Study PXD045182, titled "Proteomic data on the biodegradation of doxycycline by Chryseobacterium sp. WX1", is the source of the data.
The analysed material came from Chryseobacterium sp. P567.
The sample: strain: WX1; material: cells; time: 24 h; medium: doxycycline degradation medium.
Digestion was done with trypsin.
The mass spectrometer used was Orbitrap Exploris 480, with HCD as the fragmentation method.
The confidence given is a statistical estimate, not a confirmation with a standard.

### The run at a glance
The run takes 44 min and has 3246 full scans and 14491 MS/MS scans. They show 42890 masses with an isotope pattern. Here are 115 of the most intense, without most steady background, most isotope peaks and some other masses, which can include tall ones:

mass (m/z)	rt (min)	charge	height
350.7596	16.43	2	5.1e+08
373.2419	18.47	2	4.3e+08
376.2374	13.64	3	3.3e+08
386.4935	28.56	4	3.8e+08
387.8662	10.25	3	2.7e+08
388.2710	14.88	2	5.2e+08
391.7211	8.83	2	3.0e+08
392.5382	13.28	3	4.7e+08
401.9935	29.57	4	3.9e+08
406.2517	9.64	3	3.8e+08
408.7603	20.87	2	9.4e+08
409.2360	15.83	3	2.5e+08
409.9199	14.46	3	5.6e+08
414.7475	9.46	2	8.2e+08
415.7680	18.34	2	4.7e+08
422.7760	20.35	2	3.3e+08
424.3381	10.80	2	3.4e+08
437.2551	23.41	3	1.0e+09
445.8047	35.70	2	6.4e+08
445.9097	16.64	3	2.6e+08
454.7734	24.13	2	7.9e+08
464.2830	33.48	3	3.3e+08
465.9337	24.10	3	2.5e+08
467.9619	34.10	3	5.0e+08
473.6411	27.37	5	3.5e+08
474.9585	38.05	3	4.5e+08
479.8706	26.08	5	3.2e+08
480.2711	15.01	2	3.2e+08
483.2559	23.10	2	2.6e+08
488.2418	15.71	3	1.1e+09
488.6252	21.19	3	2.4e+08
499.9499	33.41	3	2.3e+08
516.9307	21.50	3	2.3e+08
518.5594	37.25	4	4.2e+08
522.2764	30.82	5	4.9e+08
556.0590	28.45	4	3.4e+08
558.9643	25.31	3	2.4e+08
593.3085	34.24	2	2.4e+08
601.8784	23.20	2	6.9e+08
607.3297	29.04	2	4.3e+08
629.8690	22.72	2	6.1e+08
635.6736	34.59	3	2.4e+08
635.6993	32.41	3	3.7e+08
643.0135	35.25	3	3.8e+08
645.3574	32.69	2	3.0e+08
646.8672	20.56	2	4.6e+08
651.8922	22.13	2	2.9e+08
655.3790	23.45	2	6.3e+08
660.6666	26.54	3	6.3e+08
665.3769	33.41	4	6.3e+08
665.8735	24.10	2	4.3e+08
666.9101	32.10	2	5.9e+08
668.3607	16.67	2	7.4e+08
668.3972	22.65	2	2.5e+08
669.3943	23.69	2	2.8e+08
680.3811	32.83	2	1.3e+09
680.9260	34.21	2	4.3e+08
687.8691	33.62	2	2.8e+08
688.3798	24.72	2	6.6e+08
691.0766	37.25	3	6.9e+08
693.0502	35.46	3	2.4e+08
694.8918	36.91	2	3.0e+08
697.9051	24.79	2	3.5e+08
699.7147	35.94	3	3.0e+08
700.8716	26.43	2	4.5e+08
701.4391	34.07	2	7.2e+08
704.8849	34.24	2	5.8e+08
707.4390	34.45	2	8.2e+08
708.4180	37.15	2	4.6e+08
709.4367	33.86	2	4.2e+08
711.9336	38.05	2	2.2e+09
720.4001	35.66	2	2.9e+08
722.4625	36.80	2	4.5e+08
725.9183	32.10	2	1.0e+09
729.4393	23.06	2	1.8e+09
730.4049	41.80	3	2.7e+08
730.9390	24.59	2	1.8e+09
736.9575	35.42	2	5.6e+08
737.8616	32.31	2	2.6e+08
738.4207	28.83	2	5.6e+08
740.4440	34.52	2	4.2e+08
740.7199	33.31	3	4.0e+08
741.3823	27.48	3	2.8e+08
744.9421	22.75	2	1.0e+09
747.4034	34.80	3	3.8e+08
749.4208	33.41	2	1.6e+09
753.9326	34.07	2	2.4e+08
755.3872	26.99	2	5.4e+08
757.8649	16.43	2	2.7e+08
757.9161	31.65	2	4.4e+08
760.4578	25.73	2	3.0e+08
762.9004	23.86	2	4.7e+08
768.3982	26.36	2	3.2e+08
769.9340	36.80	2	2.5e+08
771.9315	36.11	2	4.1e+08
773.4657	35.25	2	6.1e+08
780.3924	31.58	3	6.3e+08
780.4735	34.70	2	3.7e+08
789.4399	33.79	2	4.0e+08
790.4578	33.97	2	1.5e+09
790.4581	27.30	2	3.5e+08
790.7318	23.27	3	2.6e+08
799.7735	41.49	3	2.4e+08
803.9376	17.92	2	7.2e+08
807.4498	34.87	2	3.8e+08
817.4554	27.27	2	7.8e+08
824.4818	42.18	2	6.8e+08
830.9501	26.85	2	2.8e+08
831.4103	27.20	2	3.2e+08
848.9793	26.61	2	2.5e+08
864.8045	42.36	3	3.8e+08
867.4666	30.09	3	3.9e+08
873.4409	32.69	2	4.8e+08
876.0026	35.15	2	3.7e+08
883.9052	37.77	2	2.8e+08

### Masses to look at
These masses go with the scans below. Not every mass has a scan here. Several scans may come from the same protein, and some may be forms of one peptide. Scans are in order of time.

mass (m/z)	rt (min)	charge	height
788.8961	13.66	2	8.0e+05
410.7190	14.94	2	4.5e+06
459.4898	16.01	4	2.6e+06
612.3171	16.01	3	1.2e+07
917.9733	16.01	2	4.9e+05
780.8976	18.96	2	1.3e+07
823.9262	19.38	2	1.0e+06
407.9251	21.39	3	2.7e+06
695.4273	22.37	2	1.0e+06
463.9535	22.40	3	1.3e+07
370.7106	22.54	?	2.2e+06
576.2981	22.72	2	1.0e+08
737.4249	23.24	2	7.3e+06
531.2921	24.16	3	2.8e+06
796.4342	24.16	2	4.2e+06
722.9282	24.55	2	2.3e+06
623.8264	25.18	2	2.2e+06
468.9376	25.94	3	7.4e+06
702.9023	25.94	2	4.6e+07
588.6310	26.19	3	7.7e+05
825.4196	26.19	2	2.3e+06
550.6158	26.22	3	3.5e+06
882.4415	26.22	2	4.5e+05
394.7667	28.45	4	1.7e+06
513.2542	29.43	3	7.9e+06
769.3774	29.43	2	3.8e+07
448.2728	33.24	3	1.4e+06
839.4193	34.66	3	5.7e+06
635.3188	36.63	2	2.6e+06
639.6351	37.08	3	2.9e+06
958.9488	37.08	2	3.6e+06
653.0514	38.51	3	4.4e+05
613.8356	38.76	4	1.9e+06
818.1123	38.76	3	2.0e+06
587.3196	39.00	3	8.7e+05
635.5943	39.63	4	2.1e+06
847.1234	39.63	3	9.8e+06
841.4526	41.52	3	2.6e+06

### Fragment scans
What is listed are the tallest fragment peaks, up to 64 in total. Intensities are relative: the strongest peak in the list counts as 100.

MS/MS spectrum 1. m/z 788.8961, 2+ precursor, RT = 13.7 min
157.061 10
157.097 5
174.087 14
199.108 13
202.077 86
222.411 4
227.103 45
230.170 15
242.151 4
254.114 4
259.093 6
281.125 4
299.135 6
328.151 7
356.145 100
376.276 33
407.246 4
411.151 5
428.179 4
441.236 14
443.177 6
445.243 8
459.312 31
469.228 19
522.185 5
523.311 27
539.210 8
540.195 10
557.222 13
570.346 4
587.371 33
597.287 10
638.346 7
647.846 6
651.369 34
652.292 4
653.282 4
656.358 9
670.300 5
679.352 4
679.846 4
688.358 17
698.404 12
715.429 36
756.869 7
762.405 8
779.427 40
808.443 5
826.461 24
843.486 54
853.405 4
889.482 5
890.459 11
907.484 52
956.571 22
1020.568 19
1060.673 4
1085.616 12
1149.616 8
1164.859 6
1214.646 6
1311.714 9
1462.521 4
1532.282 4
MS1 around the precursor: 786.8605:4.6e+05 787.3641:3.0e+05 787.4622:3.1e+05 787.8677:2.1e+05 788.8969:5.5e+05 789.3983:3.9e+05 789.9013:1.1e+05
Interpretation: NSPEEIQQQM(ox)K(tmt) (confident)
Labelled peaks: 356.145: internal PEE; 843.486: y5-CH4SO; 907.484: y5; 779.427: y4; 715.429: y4-CH4SO; 651.369: y3; 376.276: y1; 587.371: y3-CH4SO; 459.312: y2-CH4SO; 523.311: y2; 956.571: y6-CH4SO; 1020.568: y6; 469.228: internal PEEI; 688.358: y9++; 230.170: intact tag; 174.087: a2; 557.222: b5; 1085.616: y7-CH4SO; 890.459: y5-NH3; 540.195: b5-NH3; 597.287: internal PEEIQ; 1311.714: y9-CH4SO; 656.358: y9-CH4SO++; 539.210: b5-H2O; 762.405: y4-NH3; 1149.616: y7; 443.177: internal SPEE; 299.135: b3; 670.300: b6; 411.151: b4-NH3; 679.846: y9-NH3++; 652.292: b6-H2O; 653.282: b6-NH3; 428.179: b4; 281.125: b3-H2O; 679.352: y9-H2O++

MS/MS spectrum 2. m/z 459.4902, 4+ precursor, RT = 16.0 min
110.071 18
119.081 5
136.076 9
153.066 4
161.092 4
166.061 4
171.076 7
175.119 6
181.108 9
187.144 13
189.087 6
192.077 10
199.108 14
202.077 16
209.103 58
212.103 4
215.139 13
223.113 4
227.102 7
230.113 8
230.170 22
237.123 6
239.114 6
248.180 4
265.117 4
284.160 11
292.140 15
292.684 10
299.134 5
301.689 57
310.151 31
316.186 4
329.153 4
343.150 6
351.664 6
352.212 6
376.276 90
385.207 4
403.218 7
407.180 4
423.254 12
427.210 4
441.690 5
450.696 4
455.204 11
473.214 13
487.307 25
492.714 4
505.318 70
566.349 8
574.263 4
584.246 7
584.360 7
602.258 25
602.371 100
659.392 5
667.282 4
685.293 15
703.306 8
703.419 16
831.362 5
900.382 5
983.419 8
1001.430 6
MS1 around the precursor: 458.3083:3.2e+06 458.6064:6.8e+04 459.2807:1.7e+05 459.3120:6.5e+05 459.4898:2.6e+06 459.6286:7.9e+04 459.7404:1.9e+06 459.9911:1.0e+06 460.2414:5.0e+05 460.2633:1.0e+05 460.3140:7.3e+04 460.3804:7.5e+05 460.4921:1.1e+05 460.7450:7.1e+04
Interpretation: AHTYETQSTITPEK(tmt) (confident)
Labelled peaks: 602.371: y3; 376.276: y1; 505.318: y2; 209.103: b2; 301.689: y3++; 310.151: b3; 602.258: b5; 487.307: y2-H2O; 230.170: intact tag; 110.071: imm(H); 703.419: y4; 292.140: b3-H2O; 685.293: b6-H2O; 199.108: internal TP; 215.139: internal TI; 187.144: internal TI-CO; 473.214: b4; 455.204: b4-H2O; 292.684: y3-H2O++; 136.076: imm(Y); 181.108: a2; 703.306: b6; 230.113: internal TQ; 584.246: b5-H2O; 227.102: internal PE; 171.076: internal ST-H2O; 403.218: internal STIT; 584.360: y3-H2O; 343.150: b6-H2O++; 237.123: internal TY-CO; 352.212: y4++; 189.087: internal ST; 239.114: internal HT; 1001.430: b9-H2O; 900.382: b8-H2O; 831.362: b7; 407.180: b7-H2O++; 574.263: a5; 212.103: internal TQ-H2O; 450.696: b8-H2O++; 265.117: internal TY; 316.186: internal TIT; 161.092: internal ST-CO

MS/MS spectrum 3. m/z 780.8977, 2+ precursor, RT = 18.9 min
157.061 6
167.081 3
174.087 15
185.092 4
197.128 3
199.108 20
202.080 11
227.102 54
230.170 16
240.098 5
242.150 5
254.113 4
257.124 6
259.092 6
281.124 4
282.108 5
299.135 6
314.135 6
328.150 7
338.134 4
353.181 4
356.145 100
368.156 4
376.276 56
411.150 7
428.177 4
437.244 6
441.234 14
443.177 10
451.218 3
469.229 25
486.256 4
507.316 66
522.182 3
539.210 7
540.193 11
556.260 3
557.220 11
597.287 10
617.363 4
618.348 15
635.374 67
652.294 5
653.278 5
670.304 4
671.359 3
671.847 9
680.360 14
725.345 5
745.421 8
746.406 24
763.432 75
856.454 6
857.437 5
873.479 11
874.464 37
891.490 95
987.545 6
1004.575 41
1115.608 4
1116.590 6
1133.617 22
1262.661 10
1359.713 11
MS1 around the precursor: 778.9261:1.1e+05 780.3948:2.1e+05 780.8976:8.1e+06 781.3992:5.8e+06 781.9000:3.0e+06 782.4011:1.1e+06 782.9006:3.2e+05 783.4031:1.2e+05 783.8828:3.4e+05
Compared with scan 1, the neutral mass is about 16.00 Da lighter. The peaks in common include that scan's b3, b4, b5, b6 and y1. Shifted by that mass: that scan's y2 to 507.316, y3 to 635.374, y4 to 763.432, y5 to 891.490, y6 to 1004.575.
Interpretation: NSPEEIQQQMK(tmt) (confident)
Labelled peaks: 356.145: internal PEE; 891.490: y5; 763.432: y4; 635.374: y3; 507.316: y2; 376.276: y1; 227.102: internal PE; 1004.575: y6; 874.464: y5-NH3; 469.229: internal PEEI; 746.406: y4-NH3; 1133.617: y7; 199.108: internal PE-CO; 230.170: intact tag; 174.087: a2; 618.348: y3-NH3; 680.360: y9++; 1359.713: y9; 202.080: b2; 557.220: b5; 540.193: b5-NH3; 443.177: internal SPEE; 597.287: internal PEEIQ; 1262.661: y8; 671.847: y9-NH3++; 745.421: y4-H2O; 411.150: b4-NH3; 539.210: b5-H2O; 257.124: internal QQ; 314.135: internal SPE; 259.092: internal EE; 299.135: b3; 1116.590: y7-NH3; 987.545: y6-NH3; 282.108: b3-NH3; 242.150: internal IQ; 652.294: b6-H2O; 725.345: internal PEEIQQ; 653.278: b6-NH3; 428.177: b4; 338.134: internal PEE-H2O; 281.124: b3-H2O; 185.092: internal SP; 617.363: y3-H2O; 1115.608: y7-H2O; 670.304: b6; 167.081: internal SP-H2O; 671.359: y9-H2O++

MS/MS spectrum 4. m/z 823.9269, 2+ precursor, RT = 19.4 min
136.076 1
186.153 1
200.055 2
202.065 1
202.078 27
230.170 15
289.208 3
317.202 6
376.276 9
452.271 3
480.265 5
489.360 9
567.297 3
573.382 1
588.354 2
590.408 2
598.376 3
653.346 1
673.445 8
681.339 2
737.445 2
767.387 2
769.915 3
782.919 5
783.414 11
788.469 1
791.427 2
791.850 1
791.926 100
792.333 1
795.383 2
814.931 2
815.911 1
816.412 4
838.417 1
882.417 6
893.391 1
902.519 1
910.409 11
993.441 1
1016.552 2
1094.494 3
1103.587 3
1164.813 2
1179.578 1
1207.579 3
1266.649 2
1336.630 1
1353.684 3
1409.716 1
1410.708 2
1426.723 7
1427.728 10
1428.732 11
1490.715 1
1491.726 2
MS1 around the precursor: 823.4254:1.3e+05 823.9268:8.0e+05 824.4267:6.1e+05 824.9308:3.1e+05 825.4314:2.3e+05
Interpretation: (tmt)-SYSNNDM(ox)TLK(tmt) (confident)
Labelled peaks: 791.926: p-CH4SO++; 230.170: intact tag; 910.409: b6; 376.276: y1; 489.360: y2; 673.445: y4-CH4SO; 882.417: a6; 317.202: b1; 480.265: b2; 1103.587: y8-CH4SO; 452.271: a2; 567.297: b3; 1207.579: b9-CH4SO; 289.208: a1; 1094.494: b8-CH4SO; 590.408: y3; 795.383: b5; 767.387: a5; 681.339: b4; 1016.552: y7-CH4SO; 1266.649: y9-CH4SO; 737.445: y4; 993.441: b7-CH4SO; 893.391: b6-NH3; 653.346: a4; 902.519: y6-CH4SO; 573.382: y3-NH3; 788.469: y5-CH4SO; 136.076: imm(Y)

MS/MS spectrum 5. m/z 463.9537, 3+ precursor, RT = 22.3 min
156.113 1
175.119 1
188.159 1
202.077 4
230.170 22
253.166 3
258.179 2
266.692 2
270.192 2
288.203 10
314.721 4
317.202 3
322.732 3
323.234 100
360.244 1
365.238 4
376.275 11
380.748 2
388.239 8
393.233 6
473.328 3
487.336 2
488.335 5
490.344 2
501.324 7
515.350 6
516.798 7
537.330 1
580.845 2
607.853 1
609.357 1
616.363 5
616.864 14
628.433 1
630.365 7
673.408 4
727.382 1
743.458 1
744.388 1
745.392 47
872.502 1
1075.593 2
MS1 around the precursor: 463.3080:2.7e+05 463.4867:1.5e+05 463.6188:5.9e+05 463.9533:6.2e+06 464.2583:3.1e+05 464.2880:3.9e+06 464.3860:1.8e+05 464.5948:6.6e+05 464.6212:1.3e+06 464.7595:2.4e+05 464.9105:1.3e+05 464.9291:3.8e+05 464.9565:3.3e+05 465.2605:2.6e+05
Interpretation: (tmt)-SAIEDIRK(tmt) (confident)
Labelled peaks: 323.234: y3++; 745.392: b5; 230.170: intact tag; 376.275: y1; 388.239: b2; 501.324: b3; 630.365: b4; 515.350: y2-NH3; 314.721: y3-NH3++; 317.202: b1; 473.328: a3; 380.748: y4++; 266.692: y2++; 258.179: y2-NH3++; 270.192: internal IR; 628.433: y3-NH3; 727.382: b5-H2O; 743.458: y4-NH3; 360.244: a2; 537.330: y7++; 872.502: y5-NH3

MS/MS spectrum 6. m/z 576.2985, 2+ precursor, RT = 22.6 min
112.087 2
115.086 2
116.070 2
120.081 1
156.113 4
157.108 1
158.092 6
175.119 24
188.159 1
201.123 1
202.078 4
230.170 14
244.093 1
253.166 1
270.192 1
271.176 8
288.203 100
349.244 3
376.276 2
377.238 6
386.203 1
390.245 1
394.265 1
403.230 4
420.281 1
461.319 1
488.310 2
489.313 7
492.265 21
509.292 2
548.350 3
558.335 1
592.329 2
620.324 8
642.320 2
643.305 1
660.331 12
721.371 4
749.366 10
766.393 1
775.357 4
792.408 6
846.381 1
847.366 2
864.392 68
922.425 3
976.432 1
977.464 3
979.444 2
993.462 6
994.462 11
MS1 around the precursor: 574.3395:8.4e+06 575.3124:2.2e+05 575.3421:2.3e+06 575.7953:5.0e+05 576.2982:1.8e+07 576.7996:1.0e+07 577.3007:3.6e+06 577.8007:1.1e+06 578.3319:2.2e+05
Interpretation: (tmt)-FDQEDLR (confident)
Labelled peaks: 288.203: y2; 864.392: b5; 175.119: y1; 492.265: b2; 230.170: intact tag; 660.331: y5; 749.366: b4; 620.324: b3; 271.176: y2-NH3; 158.092: y1-NH3; 377.238: b1; 721.371: a4; 403.230: y3; 775.357: y6; 349.244: a1; 112.087: imm(R-NH3); 642.320: y5-H2O; 592.329: a3; 847.366: b5-NH3; 846.381: b5-H2O; 643.305: y5-NH3; 157.108: y1-H2O; 244.093: internal DQ; 386.203: y3-NH3; 270.192: y2-H2O; 120.081: imm(F)

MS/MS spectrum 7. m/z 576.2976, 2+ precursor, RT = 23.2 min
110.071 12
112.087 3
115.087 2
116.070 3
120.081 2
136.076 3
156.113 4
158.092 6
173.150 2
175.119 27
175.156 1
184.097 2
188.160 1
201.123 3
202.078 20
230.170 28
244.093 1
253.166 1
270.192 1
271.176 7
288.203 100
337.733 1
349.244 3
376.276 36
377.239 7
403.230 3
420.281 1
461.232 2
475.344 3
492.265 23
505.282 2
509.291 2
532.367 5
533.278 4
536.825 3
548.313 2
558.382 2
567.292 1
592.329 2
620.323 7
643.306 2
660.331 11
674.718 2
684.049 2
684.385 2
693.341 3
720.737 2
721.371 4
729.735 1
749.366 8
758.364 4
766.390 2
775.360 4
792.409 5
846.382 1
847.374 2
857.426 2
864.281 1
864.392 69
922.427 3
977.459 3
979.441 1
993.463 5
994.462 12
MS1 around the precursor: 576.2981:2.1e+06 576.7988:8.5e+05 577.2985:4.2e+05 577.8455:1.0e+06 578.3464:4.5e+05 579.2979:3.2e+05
The same precursor as scan 6. Recurring here: scan 6's b3, b4, b5, y1, y2, y3, y5 and y6.
Interpretation: (tmt)-FDQEDLR (confident)
Labelled peaks: 288.203: y2; 864.392: b5; 230.170: intact tag; 175.119: y1; 492.265: b2; 660.331: y5; 749.366: b4; 271.176: y2-NH3; 620.323: b3; 377.239: b1; 158.092: y1-NH3; 721.371: a4; 775.360: y6; 349.244: a1; 112.087: imm(R-NH3); 403.230: y3; 120.081: imm(F); 643.306: y5-NH3; 592.329: a3; 847.374: b5-NH3; 846.382: b5-H2O; 244.093: internal DQ; 567.292: p-H2O++; 270.192: y2-H2O

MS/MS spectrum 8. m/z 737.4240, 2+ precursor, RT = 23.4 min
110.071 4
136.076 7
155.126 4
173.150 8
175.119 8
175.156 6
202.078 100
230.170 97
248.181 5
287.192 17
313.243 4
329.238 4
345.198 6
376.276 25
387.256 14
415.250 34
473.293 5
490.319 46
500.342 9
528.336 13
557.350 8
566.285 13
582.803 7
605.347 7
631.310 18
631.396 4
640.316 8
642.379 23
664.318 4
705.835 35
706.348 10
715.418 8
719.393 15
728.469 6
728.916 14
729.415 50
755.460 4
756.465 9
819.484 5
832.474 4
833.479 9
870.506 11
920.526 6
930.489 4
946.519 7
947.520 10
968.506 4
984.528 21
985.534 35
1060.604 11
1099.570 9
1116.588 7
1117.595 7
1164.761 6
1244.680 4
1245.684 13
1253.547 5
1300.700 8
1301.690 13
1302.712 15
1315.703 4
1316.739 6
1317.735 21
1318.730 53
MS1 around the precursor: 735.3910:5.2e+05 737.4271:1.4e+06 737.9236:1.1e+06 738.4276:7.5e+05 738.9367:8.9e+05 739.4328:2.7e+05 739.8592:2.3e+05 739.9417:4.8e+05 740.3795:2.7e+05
Interpretation: (tmt)-GQLNLNDNK(tmt) (confident)
Labelled peaks: 230.170: intact tag; 490.319: y2; 415.250: b2; 376.276: y1; 642.379: b4; 984.528: b7; 287.192: b1; 719.393: y4; 728.916: p-NH3++; 387.256: a2; 528.336: b3; 500.342: a3; 946.519: y6; 605.347: y3; 473.293: y2-NH3; 755.460: b5; 832.474: y5

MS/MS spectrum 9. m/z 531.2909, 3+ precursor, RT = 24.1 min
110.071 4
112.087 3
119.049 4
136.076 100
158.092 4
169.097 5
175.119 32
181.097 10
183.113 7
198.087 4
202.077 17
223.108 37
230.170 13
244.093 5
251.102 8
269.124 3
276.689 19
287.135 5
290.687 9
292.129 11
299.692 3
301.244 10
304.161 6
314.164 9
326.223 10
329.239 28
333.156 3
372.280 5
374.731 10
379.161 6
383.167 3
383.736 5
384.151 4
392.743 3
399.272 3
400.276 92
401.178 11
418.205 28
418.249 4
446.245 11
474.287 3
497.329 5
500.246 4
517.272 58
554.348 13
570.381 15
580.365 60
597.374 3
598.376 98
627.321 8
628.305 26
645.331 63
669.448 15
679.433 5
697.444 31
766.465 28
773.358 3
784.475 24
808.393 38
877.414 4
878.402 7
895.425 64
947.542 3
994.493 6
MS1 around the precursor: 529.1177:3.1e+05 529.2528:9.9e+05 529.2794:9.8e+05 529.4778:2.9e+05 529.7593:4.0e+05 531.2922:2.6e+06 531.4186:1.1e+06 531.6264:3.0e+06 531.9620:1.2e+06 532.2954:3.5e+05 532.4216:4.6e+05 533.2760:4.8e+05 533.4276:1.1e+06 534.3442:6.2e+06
Interpretation: (tmt)-VAPTVSYQVNER (confident)
Labelled peaks: 136.076: imm(Y); 598.376: b4; 400.276: b2; 895.425: y7; 645.331: y5; 580.365: b4-H2O; 517.272: y4; 808.393: y6; 223.108: internal SY-CO; 175.119: y1; 697.444: b5; 766.465: b6-H2O; 418.205: y3; 329.239: b1; 628.305: y5-NH3; 784.475: b6; 669.448: a5; 570.381: a4; 230.170: intact tag; 292.129: internal YQ; 401.178: y3-NH3; 301.244: a1; 314.164: y5-H2O++; 251.102: internal SY; 627.321: y5-H2O; 878.402: y7-NH3; 304.161: y2; 379.161: internal SYQ; 994.493: y8; 679.433: b5-H2O; 244.093: internal NE; 287.135: y2-NH3; 372.280: a2; 169.097: internal AP; 497.329: b3; 877.414: y7-H2O; 500.246: y4-NH3; 158.092: y1-NH3; 112.087: imm(R-NH3); 947.542: b7

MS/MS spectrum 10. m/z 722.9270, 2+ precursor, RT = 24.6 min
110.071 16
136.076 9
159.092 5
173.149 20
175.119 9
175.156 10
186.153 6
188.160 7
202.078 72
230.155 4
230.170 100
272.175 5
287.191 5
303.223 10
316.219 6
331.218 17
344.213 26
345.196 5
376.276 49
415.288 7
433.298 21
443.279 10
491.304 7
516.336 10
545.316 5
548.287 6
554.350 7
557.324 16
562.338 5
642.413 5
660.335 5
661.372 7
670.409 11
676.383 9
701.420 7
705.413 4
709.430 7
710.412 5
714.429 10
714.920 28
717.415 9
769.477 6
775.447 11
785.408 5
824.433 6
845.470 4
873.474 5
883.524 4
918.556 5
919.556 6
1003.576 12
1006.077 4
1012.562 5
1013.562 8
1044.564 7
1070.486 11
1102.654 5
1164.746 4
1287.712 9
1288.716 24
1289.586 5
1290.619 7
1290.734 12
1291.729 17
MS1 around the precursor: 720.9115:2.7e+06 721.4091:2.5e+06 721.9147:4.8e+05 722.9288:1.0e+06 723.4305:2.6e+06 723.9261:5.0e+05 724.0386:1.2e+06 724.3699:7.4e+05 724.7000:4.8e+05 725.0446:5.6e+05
Interpretation: (tmt)-NVNIVNEGK(tmt) (confident)
Labelled peaks: 230.170: intact tag; 376.276: y1; 344.213: b1; 433.298: y2; 557.324: b3; 670.409: b4; 775.447: y5; 443.279: b2; 676.383: y4; 415.288: a2; 769.477: b5; 316.219: a1; 562.338: y3; 1012.562: b7; 642.413: a4; 545.316: y3-NH3; 883.524: b6

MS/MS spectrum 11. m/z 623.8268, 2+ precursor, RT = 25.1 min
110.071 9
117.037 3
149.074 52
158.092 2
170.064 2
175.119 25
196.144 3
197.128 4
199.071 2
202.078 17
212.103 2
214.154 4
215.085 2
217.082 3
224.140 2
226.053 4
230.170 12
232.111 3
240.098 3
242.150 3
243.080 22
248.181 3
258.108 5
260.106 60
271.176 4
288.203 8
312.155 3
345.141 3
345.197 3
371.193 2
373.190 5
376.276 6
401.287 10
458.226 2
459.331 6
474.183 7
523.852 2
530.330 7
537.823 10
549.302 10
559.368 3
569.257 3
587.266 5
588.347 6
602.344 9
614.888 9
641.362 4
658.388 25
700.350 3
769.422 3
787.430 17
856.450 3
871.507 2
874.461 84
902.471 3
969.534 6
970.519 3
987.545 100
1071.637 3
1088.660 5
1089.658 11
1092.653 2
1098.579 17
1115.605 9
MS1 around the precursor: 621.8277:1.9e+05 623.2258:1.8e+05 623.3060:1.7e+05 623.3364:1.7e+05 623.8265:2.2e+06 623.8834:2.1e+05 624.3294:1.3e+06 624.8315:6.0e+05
Interpretation: MQLSEQEIIR (confident)
Labelled peaks: 987.545: y8; 874.461: y7; 260.106: b2; 175.119: y1; 658.388: y5; 243.080: b2-NH3; 1098.579: y9-NH3; 787.430: y6; 549.302: y9-H2O++; 401.287: y3; 1115.605: y9; 288.203: y2; 474.183: internal SEQE; 530.330: y4; 969.534: y8-H2O; 258.108: internal EQ; 373.190: b3; 214.154: internal QL-CO; 641.362: y5-NH3; 271.176: y2-NH3; 970.519: y8-NH3; 769.422: y6-H2O; 345.197: a3; 856.450: y7-H2O; 345.141: internal SEQ; 217.082: internal SE; 242.150: internal QL; 232.111: a2; 240.098: internal EQ-H2O; 371.193: internal QEI; 158.092: y1-NH3; 199.071: internal SE-H2O; 458.226: internal QLSE

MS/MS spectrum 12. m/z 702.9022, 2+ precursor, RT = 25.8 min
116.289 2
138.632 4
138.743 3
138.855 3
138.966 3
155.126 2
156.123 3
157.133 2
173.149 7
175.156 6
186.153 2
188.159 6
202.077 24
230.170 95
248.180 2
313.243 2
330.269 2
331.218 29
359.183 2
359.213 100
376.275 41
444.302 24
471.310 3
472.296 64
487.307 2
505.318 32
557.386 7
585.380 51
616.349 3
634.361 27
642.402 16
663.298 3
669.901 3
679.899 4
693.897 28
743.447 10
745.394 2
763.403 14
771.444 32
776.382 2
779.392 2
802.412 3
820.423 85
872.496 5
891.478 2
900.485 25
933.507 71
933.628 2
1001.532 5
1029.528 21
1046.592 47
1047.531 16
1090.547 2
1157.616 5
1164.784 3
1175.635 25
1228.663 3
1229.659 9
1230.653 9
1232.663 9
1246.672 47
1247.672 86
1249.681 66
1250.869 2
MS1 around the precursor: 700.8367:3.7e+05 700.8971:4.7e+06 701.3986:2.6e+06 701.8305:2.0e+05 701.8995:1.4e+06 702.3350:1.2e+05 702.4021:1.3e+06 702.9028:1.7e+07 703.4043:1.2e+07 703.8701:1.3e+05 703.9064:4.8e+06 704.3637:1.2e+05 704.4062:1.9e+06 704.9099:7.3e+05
Interpretation: (tmt)-EILGEEEK(tmt) (confident)
Labelled peaks: 359.213: b1; 230.170: intact tag; 820.423: y5; 933.507: y6; 472.296: b2; 585.380: b3; 1046.592: y7; 376.275: y1; 771.444: b5; 505.318: y2; 331.218: a1; 693.897: p-H2O++; 634.361: y3; 900.485: b6; 444.302: a2; 1029.528: b7; 642.402: b4; 763.403: y4; 743.447: a5; 557.386: a3; 1001.532: a7; 872.496: a6; 616.349: y3-H2O; 802.412: y5-H2O; 487.307: y2-H2O; 745.394: y4-H2O

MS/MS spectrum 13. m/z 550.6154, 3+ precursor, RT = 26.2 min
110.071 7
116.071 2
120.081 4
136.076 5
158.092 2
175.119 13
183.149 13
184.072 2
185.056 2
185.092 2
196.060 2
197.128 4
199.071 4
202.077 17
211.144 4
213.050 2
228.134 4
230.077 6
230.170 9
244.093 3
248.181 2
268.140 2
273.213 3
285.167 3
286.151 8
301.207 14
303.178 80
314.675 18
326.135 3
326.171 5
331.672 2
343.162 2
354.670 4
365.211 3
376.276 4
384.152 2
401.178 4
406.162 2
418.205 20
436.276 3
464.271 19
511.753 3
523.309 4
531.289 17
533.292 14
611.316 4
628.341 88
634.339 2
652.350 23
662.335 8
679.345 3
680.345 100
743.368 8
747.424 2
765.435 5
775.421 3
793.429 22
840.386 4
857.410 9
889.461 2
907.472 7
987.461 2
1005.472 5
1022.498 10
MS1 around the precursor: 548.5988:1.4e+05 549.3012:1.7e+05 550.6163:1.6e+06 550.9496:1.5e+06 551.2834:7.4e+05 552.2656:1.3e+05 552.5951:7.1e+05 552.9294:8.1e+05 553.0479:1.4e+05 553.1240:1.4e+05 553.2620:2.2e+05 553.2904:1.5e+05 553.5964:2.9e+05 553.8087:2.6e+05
Interpretation: (tmt)-AYSELNDPIDQR (confident)
Labelled peaks: 680.345: b4; 628.341: y5; 303.178: y2; 652.350: a4; 793.429: b5; 418.205: y3; 464.271: b2; 314.675: y5++; 531.289: y4; 533.292: b3-H2O; 301.207: b1; 183.149: internal PI-CO; 175.119: y1; 1022.498: b7; 857.410: y7; 230.170: intact tag; 743.368: y6; 662.335: b4-H2O; 286.151: y2-NH3; 907.472: b6; 230.077: internal ND; 1005.472: b7-NH3; 326.171: internal DPI; 765.435: a5; 136.076: imm(Y); 523.309: a3; 611.316: y5-NH3; 228.134: internal LN; 401.178: y3-NH3; 211.144: internal PI; 840.386: y7-NH3; 273.213: a1; 436.276: a2; 285.167: y2-H2O; 244.093: internal DQ; 775.421: b5-H2O; 889.461: b6-H2O; 158.092: y1-NH3; 343.162: internal LND

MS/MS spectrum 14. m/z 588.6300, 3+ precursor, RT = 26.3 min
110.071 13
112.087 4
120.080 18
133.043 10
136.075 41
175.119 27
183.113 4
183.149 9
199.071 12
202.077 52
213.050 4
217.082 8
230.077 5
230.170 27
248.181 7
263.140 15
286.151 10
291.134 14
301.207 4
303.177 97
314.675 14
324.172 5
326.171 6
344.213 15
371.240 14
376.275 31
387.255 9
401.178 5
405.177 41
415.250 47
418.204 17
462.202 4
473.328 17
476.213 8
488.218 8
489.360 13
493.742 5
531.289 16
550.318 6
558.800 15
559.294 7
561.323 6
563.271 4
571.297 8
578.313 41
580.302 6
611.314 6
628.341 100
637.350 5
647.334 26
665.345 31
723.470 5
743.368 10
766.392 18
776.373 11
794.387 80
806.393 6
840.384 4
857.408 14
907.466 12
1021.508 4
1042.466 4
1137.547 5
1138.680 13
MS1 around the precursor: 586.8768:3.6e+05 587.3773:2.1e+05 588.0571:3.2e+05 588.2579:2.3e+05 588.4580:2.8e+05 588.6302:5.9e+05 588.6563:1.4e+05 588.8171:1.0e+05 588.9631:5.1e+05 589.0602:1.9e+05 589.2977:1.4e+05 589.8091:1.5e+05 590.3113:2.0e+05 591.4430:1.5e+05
Against scan 13, the neutral mass is about 114.04 Da heavier. Shared peaks include that scan's y1, y2, y3, y4, y5, y5++, y6 and y7. Moved by the same mass: that scan's b1 to 415.250 (b2 here), b2 to 578.313 (b3 here), b4 to 794.387 (b5 here), b5 to 907.466 (b6 here), b6 to 1021.508 (b7 here).
Interpretation: (tmt)-NAYSELNDPIDQR (confident)
Labelled peaks: 628.341: y5; 303.177: y2; 794.387: b5; 415.250: b2; 136.075: imm(Y); 578.313: b3; 665.345: b4; 175.119: y1; 230.170: intact tag; 647.334: b4-H2O; 766.392: a5; 418.204: y3; 531.289: y4; 344.213: b1; 857.408: y7; 314.675: y5++; 199.071: internal SE-H2O; 907.466: b6; 776.373: b5-H2O; 743.368: y6; 286.151: y2-NH3; 387.255: a2; 217.082: internal SE; 550.318: a3; 326.171: internal DPI; 611.314: y5-NH3; 230.077: internal ND; 401.178: y3-NH3; 637.350: a4; 1021.508: b7; 840.384: y7-NH3; 112.087: imm(R-NH3)

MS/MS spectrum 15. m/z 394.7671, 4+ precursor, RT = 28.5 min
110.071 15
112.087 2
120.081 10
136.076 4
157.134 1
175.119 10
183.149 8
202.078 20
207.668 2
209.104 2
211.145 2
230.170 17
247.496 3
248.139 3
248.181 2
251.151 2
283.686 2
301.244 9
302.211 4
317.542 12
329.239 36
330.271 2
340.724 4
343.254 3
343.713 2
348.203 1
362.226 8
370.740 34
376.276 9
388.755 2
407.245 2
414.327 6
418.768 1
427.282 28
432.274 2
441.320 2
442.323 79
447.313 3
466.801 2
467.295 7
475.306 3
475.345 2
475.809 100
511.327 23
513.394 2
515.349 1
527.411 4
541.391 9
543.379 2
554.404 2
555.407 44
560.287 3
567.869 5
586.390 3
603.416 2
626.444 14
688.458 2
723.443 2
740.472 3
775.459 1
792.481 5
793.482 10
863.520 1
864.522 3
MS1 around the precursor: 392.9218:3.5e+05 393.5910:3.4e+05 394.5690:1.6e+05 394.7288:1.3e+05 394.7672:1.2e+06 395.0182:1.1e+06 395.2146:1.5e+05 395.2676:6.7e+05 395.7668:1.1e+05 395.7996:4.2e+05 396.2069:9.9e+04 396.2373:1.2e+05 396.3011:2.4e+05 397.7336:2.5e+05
Interpretation: (tmt)-VILAPLHAK(tmt)R (confident)
Labelled peaks: 475.809: y6++; 442.323: b2; 555.407: b3; 329.239: b1; 370.740: y4++; 427.282: y5++; 511.327: y7++; 230.170: intact tag; 110.071: imm(H); 626.444: b4; 317.542: y6+++; 175.119: y1; 301.244: a1; 362.226: y4-NH3++; 183.149: internal PL-CO; 467.295: y6-NH3++; 414.327: a2; 567.869: y8++; 302.211: y3++; 527.411: a3; 247.496: y4+++; 586.390: y3-NH3; 740.472: y4; 723.443: y4-NH3; 211.145: internal PL; 603.416: y3; 251.151: internal LH; 209.104: internal HA; 112.087: imm(R-NH3); 348.203: internal PLH; 515.349: y2-NH3; 418.768: y5-NH3++

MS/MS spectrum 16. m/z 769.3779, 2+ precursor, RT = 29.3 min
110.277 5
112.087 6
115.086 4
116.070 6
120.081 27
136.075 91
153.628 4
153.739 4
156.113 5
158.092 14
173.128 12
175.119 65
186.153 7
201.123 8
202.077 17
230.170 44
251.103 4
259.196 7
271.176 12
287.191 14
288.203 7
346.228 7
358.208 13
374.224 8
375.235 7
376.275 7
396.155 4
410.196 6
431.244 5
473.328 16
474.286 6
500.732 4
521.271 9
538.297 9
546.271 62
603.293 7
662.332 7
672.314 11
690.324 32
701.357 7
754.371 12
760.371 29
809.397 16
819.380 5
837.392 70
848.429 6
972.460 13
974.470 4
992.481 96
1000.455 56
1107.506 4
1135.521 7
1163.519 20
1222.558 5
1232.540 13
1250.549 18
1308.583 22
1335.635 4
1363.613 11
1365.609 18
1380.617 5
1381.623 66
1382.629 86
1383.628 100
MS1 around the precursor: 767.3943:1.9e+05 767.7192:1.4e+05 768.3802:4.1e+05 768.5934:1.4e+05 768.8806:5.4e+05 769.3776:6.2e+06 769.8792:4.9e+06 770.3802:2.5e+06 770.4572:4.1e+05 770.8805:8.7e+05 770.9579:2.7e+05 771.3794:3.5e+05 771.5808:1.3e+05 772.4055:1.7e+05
Interpretation: (tmt)-GSGDGSFYYSLR (confident)
Labelled peaks: 992.481: y8; 136.075: imm(Y); 837.392: b7; 175.119: y1; 546.271: b4; 1000.455: b8; 230.170: intact tag; 690.324: b6; 760.371: p-H2O++; 120.081: imm(F); 1163.519: b9; 1250.549: b10; 809.397: a7; 287.191: b1; 158.092: y1-NH3; 1232.540: b10-H2O; 972.460: a8; 358.208: y3-NH3; 271.176: y2-NH3; 173.128: internal SL-CO; 672.314: b6-H2O; 538.297: y4; 521.271: y4-NH3; 374.224: b2; 201.123: internal SL; 375.235: y3; 346.228: a2; 288.203: y2; 1135.521: a9; 259.196: a1; 603.293: b5; 701.357: y5; 662.332: a6; 112.087: imm(R-NH3); 848.429: y6; 819.380: b7-H2O; 431.244: b3; 1222.558: a10; 251.103: internal YS; 1107.506: y9; 974.470: y8-H2O

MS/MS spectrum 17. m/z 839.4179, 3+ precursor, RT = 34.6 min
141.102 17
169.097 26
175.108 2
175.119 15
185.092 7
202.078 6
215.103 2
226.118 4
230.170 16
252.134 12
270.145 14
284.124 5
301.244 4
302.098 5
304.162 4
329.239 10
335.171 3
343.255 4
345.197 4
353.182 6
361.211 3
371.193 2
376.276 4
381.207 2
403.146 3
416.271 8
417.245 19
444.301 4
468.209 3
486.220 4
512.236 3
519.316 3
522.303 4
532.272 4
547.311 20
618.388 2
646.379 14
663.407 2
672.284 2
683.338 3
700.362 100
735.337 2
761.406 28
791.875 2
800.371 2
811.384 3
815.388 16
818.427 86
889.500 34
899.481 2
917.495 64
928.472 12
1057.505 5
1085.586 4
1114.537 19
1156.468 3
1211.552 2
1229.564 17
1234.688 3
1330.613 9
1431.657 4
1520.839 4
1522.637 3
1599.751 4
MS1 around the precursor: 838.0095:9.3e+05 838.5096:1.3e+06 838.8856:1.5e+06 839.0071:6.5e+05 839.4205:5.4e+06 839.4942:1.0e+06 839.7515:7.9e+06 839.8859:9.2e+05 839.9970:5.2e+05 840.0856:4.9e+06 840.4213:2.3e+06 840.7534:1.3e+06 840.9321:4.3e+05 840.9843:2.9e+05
Interpretation: (tmt)-VSMVDGVPATTN(deam)GEIDPADLER (confident)
Labelled peaks: 700.362: y6; 818.427: b6; 917.495: b7; 889.500: a7; 761.406: b5; 169.097: internal PA; 547.311: b3; 417.245: y3; 1114.537: y10; 141.102: internal PA-CO; 1229.564: y11; 815.388: y7; 230.170: intact tag; 175.119: y1; 270.145: internal PAT; 646.379: b4; 928.472: y8; 252.134: internal PAT-H2O; 329.239: b1; 1330.613: y12; 416.271: b2; 302.098: internal N(deam)GE; 284.124: internal DPA; 1085.586: b9; 1431.657: y13; 301.244: a1; 486.220: internal PATTN(deam); 1599.751: y15; 532.272: y4; 304.162: y2; 519.316: a3; 683.338: y6-NH3; 403.146: internal TN(deam)GE; 899.481: b7-H2O; 800.371: y15++; 1211.552: y11-H2O; 371.193: internal VDGV; 618.388: a4; 215.103: internal VD

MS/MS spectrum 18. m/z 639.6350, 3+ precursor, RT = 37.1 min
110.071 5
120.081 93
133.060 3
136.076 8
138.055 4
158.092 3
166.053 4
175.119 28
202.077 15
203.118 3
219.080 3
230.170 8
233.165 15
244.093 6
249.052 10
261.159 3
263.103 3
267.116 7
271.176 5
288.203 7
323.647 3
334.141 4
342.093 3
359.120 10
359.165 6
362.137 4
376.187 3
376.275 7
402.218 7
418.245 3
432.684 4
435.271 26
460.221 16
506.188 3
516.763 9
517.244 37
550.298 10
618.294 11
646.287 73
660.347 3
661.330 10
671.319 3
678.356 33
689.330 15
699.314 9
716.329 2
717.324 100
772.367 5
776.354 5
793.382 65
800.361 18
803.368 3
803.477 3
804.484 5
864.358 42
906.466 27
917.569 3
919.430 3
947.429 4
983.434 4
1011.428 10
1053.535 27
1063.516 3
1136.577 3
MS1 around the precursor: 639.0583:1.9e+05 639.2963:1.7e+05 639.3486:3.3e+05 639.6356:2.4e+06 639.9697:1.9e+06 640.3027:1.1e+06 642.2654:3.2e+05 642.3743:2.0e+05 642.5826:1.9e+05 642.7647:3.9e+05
Interpretation: (tmt)-GDDEAM(ox)FIDQDFLR (confident)
Labelled peaks: 717.324: b5; 120.081: imm(F); 646.287: b4; 793.382: y6; 864.358: b6; 517.244: b3; 678.356: y5; 175.119: y1; 906.466: y7; 1053.535: y8; 435.271: y3; 800.361: b6-CH4SO; 689.330: a5; 233.165: internal FI-CO; 618.294: a4; 359.120: internal DQD; 550.298: y4; 1011.428: b7; 661.330: y5-NH3; 699.314: b5-H2O; 230.170: intact tag; 402.218: b2; 288.203: y2; 244.093: internal DQ; 271.176: y2-NH3; 776.354: y6-NH3; 947.429: b7-CH4SO; 983.434: a7; 261.159: internal FI; 158.092: y1-NH3; 1136.577: y9-CH4SO; 219.080: internal AM(ox); 376.187: internal FID; 263.103: internal DF; 418.245: y3-NH3; 506.188: internal DQDF; 660.347: y5-H2O

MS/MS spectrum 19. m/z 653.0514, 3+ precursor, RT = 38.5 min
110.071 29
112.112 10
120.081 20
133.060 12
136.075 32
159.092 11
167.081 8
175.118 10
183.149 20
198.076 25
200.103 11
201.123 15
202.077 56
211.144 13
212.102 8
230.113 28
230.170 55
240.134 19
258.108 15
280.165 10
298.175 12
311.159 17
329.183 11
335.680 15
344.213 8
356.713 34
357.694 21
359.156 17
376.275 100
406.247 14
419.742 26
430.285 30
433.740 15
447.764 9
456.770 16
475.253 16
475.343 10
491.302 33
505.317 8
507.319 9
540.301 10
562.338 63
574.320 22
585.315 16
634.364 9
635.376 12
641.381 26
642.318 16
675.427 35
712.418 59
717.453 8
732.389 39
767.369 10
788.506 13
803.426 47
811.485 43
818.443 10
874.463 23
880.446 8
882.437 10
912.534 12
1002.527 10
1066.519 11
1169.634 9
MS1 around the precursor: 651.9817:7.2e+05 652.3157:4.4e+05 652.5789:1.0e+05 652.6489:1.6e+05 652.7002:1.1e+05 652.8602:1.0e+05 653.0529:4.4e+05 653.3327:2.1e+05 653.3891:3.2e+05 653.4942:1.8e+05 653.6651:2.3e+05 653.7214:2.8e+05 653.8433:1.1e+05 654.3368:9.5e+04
Interpretation: (tmt)-TVPNAVTQELLADK(tmt) (confident)
Labelled peaks: 376.275: y1; 562.338: y3; 712.418: b5; 230.170: intact tag; 811.485: b6; 675.427: y4; 491.302: y2; 430.285: b2; 641.381: b4; 359.156: internal TQE; 788.506: y5; 912.534: b7; 329.183: internal VTQ; 1169.634: b9

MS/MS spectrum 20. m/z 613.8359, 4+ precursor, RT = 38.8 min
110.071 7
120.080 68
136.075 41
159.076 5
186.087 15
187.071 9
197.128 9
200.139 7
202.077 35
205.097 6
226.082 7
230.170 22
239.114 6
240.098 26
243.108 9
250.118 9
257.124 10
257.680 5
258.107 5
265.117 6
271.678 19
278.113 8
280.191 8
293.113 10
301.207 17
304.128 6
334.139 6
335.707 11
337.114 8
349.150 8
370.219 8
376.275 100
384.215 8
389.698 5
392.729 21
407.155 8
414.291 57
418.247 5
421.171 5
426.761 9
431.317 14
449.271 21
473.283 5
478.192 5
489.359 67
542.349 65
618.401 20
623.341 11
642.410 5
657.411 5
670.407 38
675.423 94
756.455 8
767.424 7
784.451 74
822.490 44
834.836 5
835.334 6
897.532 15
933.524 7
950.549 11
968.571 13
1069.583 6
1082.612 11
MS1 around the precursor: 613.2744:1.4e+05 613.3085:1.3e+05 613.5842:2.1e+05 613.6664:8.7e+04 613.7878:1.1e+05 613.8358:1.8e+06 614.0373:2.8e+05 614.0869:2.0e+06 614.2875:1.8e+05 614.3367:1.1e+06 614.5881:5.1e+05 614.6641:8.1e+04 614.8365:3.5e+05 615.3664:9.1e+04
Interpretation: (tmt)-ALQQNIANYEQQFGEIK(tmt) (confident)
Labelled peaks: 376.275: y1; 675.423: y4; 784.451: b5; 120.080: imm(F); 489.359: y2; 542.349: b3; 414.291: b2; 822.490: y5; 136.075: imm(Y); 670.407: b4; 240.098: internal EQ-H2O; 230.170: intact tag; 618.401: y3; 301.207: b1; 897.532: b6; 186.087: internal AN; 968.571: b7; 950.549: y6; 1082.612: b8; 257.124: internal QQ; 293.113: internal YE; 243.108: internal QN; 250.118: internal NY-CO; 187.071: internal GE; 278.113: internal NY; 349.150: internal ANY; 407.155: internal NYE; 756.455: a5; 767.424: b5-NH3; 933.524: y6-NH3; 205.097: internal FG; 334.139: internal FGE; 265.117: internal YE-CO; 421.171: internal YEQ; 258.107: internal EQ; 642.410: a4; 478.192: internal ANYE; 159.076: internal GE-CO; 657.411: y4-H2O

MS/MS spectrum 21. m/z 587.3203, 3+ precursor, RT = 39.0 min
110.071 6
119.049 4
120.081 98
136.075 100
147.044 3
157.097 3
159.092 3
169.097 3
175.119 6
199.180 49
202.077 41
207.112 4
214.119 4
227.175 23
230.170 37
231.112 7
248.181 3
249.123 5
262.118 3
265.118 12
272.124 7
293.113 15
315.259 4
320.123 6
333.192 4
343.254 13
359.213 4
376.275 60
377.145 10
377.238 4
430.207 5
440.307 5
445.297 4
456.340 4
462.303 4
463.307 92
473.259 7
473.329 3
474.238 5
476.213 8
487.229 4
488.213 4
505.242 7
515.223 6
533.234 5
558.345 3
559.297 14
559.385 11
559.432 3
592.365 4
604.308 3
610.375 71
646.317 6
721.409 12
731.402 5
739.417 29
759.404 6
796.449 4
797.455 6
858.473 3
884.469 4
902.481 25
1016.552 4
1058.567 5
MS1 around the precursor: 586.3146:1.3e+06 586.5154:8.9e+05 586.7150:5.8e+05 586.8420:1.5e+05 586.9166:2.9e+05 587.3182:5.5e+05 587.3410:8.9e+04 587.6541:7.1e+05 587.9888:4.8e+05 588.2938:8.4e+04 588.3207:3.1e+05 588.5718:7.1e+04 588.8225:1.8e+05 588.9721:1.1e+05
Interpretation: LIVGGFDGVYEFSK(tmt) (confident)
Labelled peaks: 136.075: imm(Y); 120.081: imm(F); 463.307: y2; 610.375: y3; 376.275: y1; 199.180: a2; 230.170: intact tag; 739.417: y4; 902.481: y5; 227.175: b2; 293.113: internal YE; 265.118: internal YE-CO; 721.409: y4-H2O; 377.145: internal GGFD; 272.124: internal DGV; 759.404: b8; 320.123: internal GFD; 1058.567: y7; 214.119: internal VGG; 445.297: y2-H2O; 884.469: y5-H2O; 592.365: y3-H2O; 262.118: internal GGF; 157.097: internal VG; 858.473: b9

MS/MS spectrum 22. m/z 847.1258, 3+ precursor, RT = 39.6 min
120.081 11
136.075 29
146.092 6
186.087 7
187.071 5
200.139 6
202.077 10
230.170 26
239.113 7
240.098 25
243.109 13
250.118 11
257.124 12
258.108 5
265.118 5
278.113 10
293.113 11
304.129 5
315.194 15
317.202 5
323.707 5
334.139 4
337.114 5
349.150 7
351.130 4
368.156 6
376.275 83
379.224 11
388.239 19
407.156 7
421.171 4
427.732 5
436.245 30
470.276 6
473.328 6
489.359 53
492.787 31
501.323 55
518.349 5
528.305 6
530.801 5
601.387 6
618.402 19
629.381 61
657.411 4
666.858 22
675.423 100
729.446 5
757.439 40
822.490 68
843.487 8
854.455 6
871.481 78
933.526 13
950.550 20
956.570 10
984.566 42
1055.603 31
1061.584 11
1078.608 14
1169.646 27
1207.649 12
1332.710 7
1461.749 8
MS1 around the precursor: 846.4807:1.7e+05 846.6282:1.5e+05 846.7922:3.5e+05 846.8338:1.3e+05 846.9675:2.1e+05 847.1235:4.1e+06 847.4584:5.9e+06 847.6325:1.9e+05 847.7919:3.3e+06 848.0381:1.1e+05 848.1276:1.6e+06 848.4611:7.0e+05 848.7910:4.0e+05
Compared with scan 20, the neutral mass is about 87.04 Da heavier. Shared peaks include that scan's y1, y2, y3, y4, y5 and y6. Moved by the same mass: scan 20's b1 to 388.239 (b2 here), b2 to 501.323 (b3 here), b3 to 629.381 (b4 here), b4 to 757.439 (b5 here), b5 to 871.481 (b6 here).
Interpretation: (tmt)-SALQQNIANYEQQFGEIK(tmt) (confident)
Labelled peaks: 675.423: y4; 376.275: y1; 871.481: b6; 822.490: y5; 629.381: b4; 501.323: b3; 489.359: y2; 984.566: b7; 757.439: b5; 1055.603: b8; 136.075: imm(Y); 1169.646: b9; 230.170: intact tag; 240.098: internal EQ-H2O; 950.550: y6; 388.239: b2; 618.402: y3; 1078.608: y7; 243.109: internal QN; 933.526: y6-NH3; 257.124: internal QQ; 1207.649: y8; 1061.584: y7-NH3; 120.081: imm(F); 293.113: internal YE; 250.118: internal NY-CO; 278.113: internal NY; 956.570: a7; 1461.749: b11; 843.487: a6; 186.087: internal AN; 349.150: internal ANY; 407.156: internal NYE; 1332.710: b10; 854.455: b6-NH3; 601.387: a4; 473.328: a3; 317.202: b1; 729.446: a5; 530.801: y7-H2O++; 265.118: internal YE-CO; 258.108: internal EQ; 187.071: internal GE; 421.171: internal YEQ; 334.139: internal FGE; 657.411: y4-H2O

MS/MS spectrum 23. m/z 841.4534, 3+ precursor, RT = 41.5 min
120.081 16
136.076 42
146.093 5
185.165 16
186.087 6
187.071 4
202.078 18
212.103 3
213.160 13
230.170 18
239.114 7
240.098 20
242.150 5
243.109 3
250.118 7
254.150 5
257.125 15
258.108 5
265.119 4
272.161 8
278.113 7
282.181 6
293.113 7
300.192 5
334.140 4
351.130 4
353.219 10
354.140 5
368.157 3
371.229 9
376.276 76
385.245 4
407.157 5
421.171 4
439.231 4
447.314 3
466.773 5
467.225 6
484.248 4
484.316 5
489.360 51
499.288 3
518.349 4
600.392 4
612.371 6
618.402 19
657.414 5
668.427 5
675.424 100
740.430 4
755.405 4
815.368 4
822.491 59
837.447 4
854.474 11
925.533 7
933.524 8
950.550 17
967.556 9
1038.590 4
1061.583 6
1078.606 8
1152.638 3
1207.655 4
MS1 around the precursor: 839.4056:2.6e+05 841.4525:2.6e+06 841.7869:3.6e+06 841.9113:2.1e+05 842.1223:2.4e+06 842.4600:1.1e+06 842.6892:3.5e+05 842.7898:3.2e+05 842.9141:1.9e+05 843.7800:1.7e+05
Against scan 22, the neutral mass is about 17.02 Da lighter. Shared peaks include that scan's y1, y2, y3, y4, y5, y6, y7 and y8. Shifted by that mass: scan 22's b1 to 300.192 (b3 here), b2 to 371.229 (b4 here), b3 to 484.316 (b5 here), b4 to 612.371 (b6 here), b5 to 740.430 (b7 here).
Interpretation: VLSALQQNIANYEQQFGEIK(tmt) (confident)
Labelled peaks: 675.424: y4; 376.276: y1; 822.491: y5; 489.360: y2; 136.076: imm(Y); 240.098: internal EQ-H2O; 618.402: y3; 230.170: intact tag; 950.550: y6; 120.081: imm(F); 185.165: a2; 257.125: internal QQ; 213.160: b2; 854.474: b8; 353.219: b4-H2O; 967.556: b9; 371.229: b4; 933.524: y6-NH3; 1078.606: y7; 272.161: internal LSA; 278.113: internal NY; 293.113: internal YE; 250.118: internal NY-CO; 282.181: b3-H2O; 1061.583: y7-NH3; 186.087: internal AN; 612.371: b6; 242.150: internal LQ; 484.316: b5; 254.150: internal LSA-H2O; 300.192: b3; 657.414: y4-H2O; 407.157: internal NYE; 258.108: internal EQ; 466.773: y6-H2O++; 187.071: internal GE; 740.430: b7; 334.140: internal FGE; 837.447: b8-NH3; 1038.590: b10; 385.245: internal LSAL; 265.119: internal YE-CO; 421.171: internal YEQ; 600.392: y3-H2O; 1207.655: y8; 484.248: internal LQQN; 1152.638: b11; 243.109: internal QN

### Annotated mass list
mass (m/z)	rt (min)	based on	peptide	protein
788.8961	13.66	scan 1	NSPEEIQQQM(ox)K(tmt)	hutU
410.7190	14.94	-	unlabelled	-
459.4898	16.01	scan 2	AHTYETQSTITPEK(tmt)	Carbonic anhydrase (A0A411DRA7)
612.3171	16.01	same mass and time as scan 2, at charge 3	AHTYETQSTITPEK(tmt)	Carbonic anhydrase (A0A411DRA7)
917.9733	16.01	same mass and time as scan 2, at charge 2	AHTYETQSTITPEK(tmt)	Carbonic anhydrase (A0A411DRA7)
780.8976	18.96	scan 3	NSPEEIQQQMK(tmt)	hutU
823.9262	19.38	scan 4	(tmt)-SYSNNDM(ox)TLK(tmt)	TonB-dependent siderophore receptor (A0A411DMP3)
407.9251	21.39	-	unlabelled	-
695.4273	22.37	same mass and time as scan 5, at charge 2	(tmt)-SAIEDIRK(tmt)	Carbonic anhydrase (A0A411DRA7)
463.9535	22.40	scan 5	(tmt)-SAIEDIRK(tmt)	Carbonic anhydrase (A0A411DRA7)
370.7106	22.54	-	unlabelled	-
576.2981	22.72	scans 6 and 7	(tmt)-FDQEDLR	hutU
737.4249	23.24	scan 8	(tmt)-GQLNLNDNK(tmt)	TonB-dependent siderophore receptor (A0A411DMP3)
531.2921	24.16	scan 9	(tmt)-VAPTVSYQVNER	TonB-dependent siderophore receptor (A0A411DMP3)
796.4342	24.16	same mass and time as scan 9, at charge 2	(tmt)-VAPTVSYQVNER	TonB-dependent siderophore receptor (A0A411DMP3)
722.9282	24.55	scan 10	(tmt)-NVNIVNEGK(tmt)	Dihydroorotase (A0A411DSK7)
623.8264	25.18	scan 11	MQLSEQEIIR	lysS
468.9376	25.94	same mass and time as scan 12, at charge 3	(tmt)-EILGEEEK(tmt)	hutU
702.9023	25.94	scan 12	(tmt)-EILGEEEK(tmt)	hutU
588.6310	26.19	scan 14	(tmt)-NAYSELNDPIDQR	lysS
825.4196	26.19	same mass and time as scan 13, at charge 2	(tmt)-AYSELNDPIDQR	lysS
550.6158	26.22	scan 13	(tmt)-AYSELNDPIDQR	lysS
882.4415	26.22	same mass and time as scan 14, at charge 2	(tmt)-NAYSELNDPIDQR	lysS
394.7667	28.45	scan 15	(tmt)-VILAPLHAK(tmt)R	DUF3467 domain-containing protein (A0A1Z3W4W6)
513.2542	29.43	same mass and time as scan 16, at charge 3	(tmt)-GSGDGSFYYSLR	TonB-dependent siderophore receptor (A0A411DMP3)
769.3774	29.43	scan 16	(tmt)-GSGDGSFYYSLR	TonB-dependent siderophore receptor (A0A411DMP3)
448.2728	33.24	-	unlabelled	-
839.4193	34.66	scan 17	(tmt)-VSMVDGVPATTN(deam)GEIDPADLER	TonB-dependent siderophore receptor (A0A411DMP3)
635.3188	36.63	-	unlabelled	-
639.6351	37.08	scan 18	(tmt)-GDDEAM(ox)FIDQDFLR	lysS
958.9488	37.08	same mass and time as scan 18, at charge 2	(tmt)-GDDEAM(ox)FIDQDFLR	lysS
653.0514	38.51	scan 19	(tmt)-TVPNAVTQELLADK(tmt)	Dihydroorotase (A0A411DSK7)
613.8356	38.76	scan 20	(tmt)-ALQQNIANYEQQFGEIK(tmt)	DUF3467 domain-containing protein (A0A1Z3W4W6)
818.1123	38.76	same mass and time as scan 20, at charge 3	(tmt)-ALQQNIANYEQQFGEIK(tmt)	DUF3467 domain-containing protein (A0A1Z3W4W6)
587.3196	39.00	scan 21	LIVGGFDGVYEFSK(tmt)	lysS
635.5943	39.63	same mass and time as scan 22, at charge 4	(tmt)-SALQQNIANYEQQFGEIK(tmt)	DUF3467 domain-containing protein (A0A1Z3W4W6)
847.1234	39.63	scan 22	(tmt)-SALQQNIANYEQQFGEIK(tmt)	DUF3467 domain-containing protein (A0A1Z3W4W6)
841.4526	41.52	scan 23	VLSALQQNIANYEQQFGEIK(tmt)	DUF3467 domain-containing protein (A0A1Z3W4W6)

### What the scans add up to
- Scans 1, 3, 6, 7 and 12: 3 peptides of Urocanate hydratase (hutU, A0A411DMG6, Chryseobacterium indologenes). These scans cover residues 33-40, 322-328 and 472-482 of its 661 residues.
- Scans 2 and 5: 2 peptides of Carbonic anhydrase (EU348_17430, A0A411DRA7, Chryseobacterium indologenes). These scans cover residues 3-16 and 173-180 of its 211 residues.
- Scans 4, 8, 9, 16 and 17: 5 peptides of TonB-dependent siderophore receptor (EU348_10515, A0A411DMP3, Chryseobacterium indologenes). These scans cover residues 180-191, 197-218, 307-318, 361-370 and 559-567 of its 822 residues.
- Scans 10 and 19: 2 peptides of Dihydroorotase (EU348_19890, A0A411DSK7, Chryseobacterium indologenes). These scans cover residues 7-15 and 93-106 of its 445 residues.
- Scans 11, 13, 14, 18 and 21: 5 peptides of Lysine--tRNA ligase (lysS, A0A411DLS2, Chryseobacterium indologenes). These scans cover residues 1-10, 241-254, 417-429 and 442-455 of its 565 residues.
- Scans 15, 20, 22 and 23: 4 peptides of DUF3467 domain-containing protein (EG352_12245, A0A1Z3W4W6, Chryseobacterium indologenes). These scans cover residues 58-87 of its 101 residues.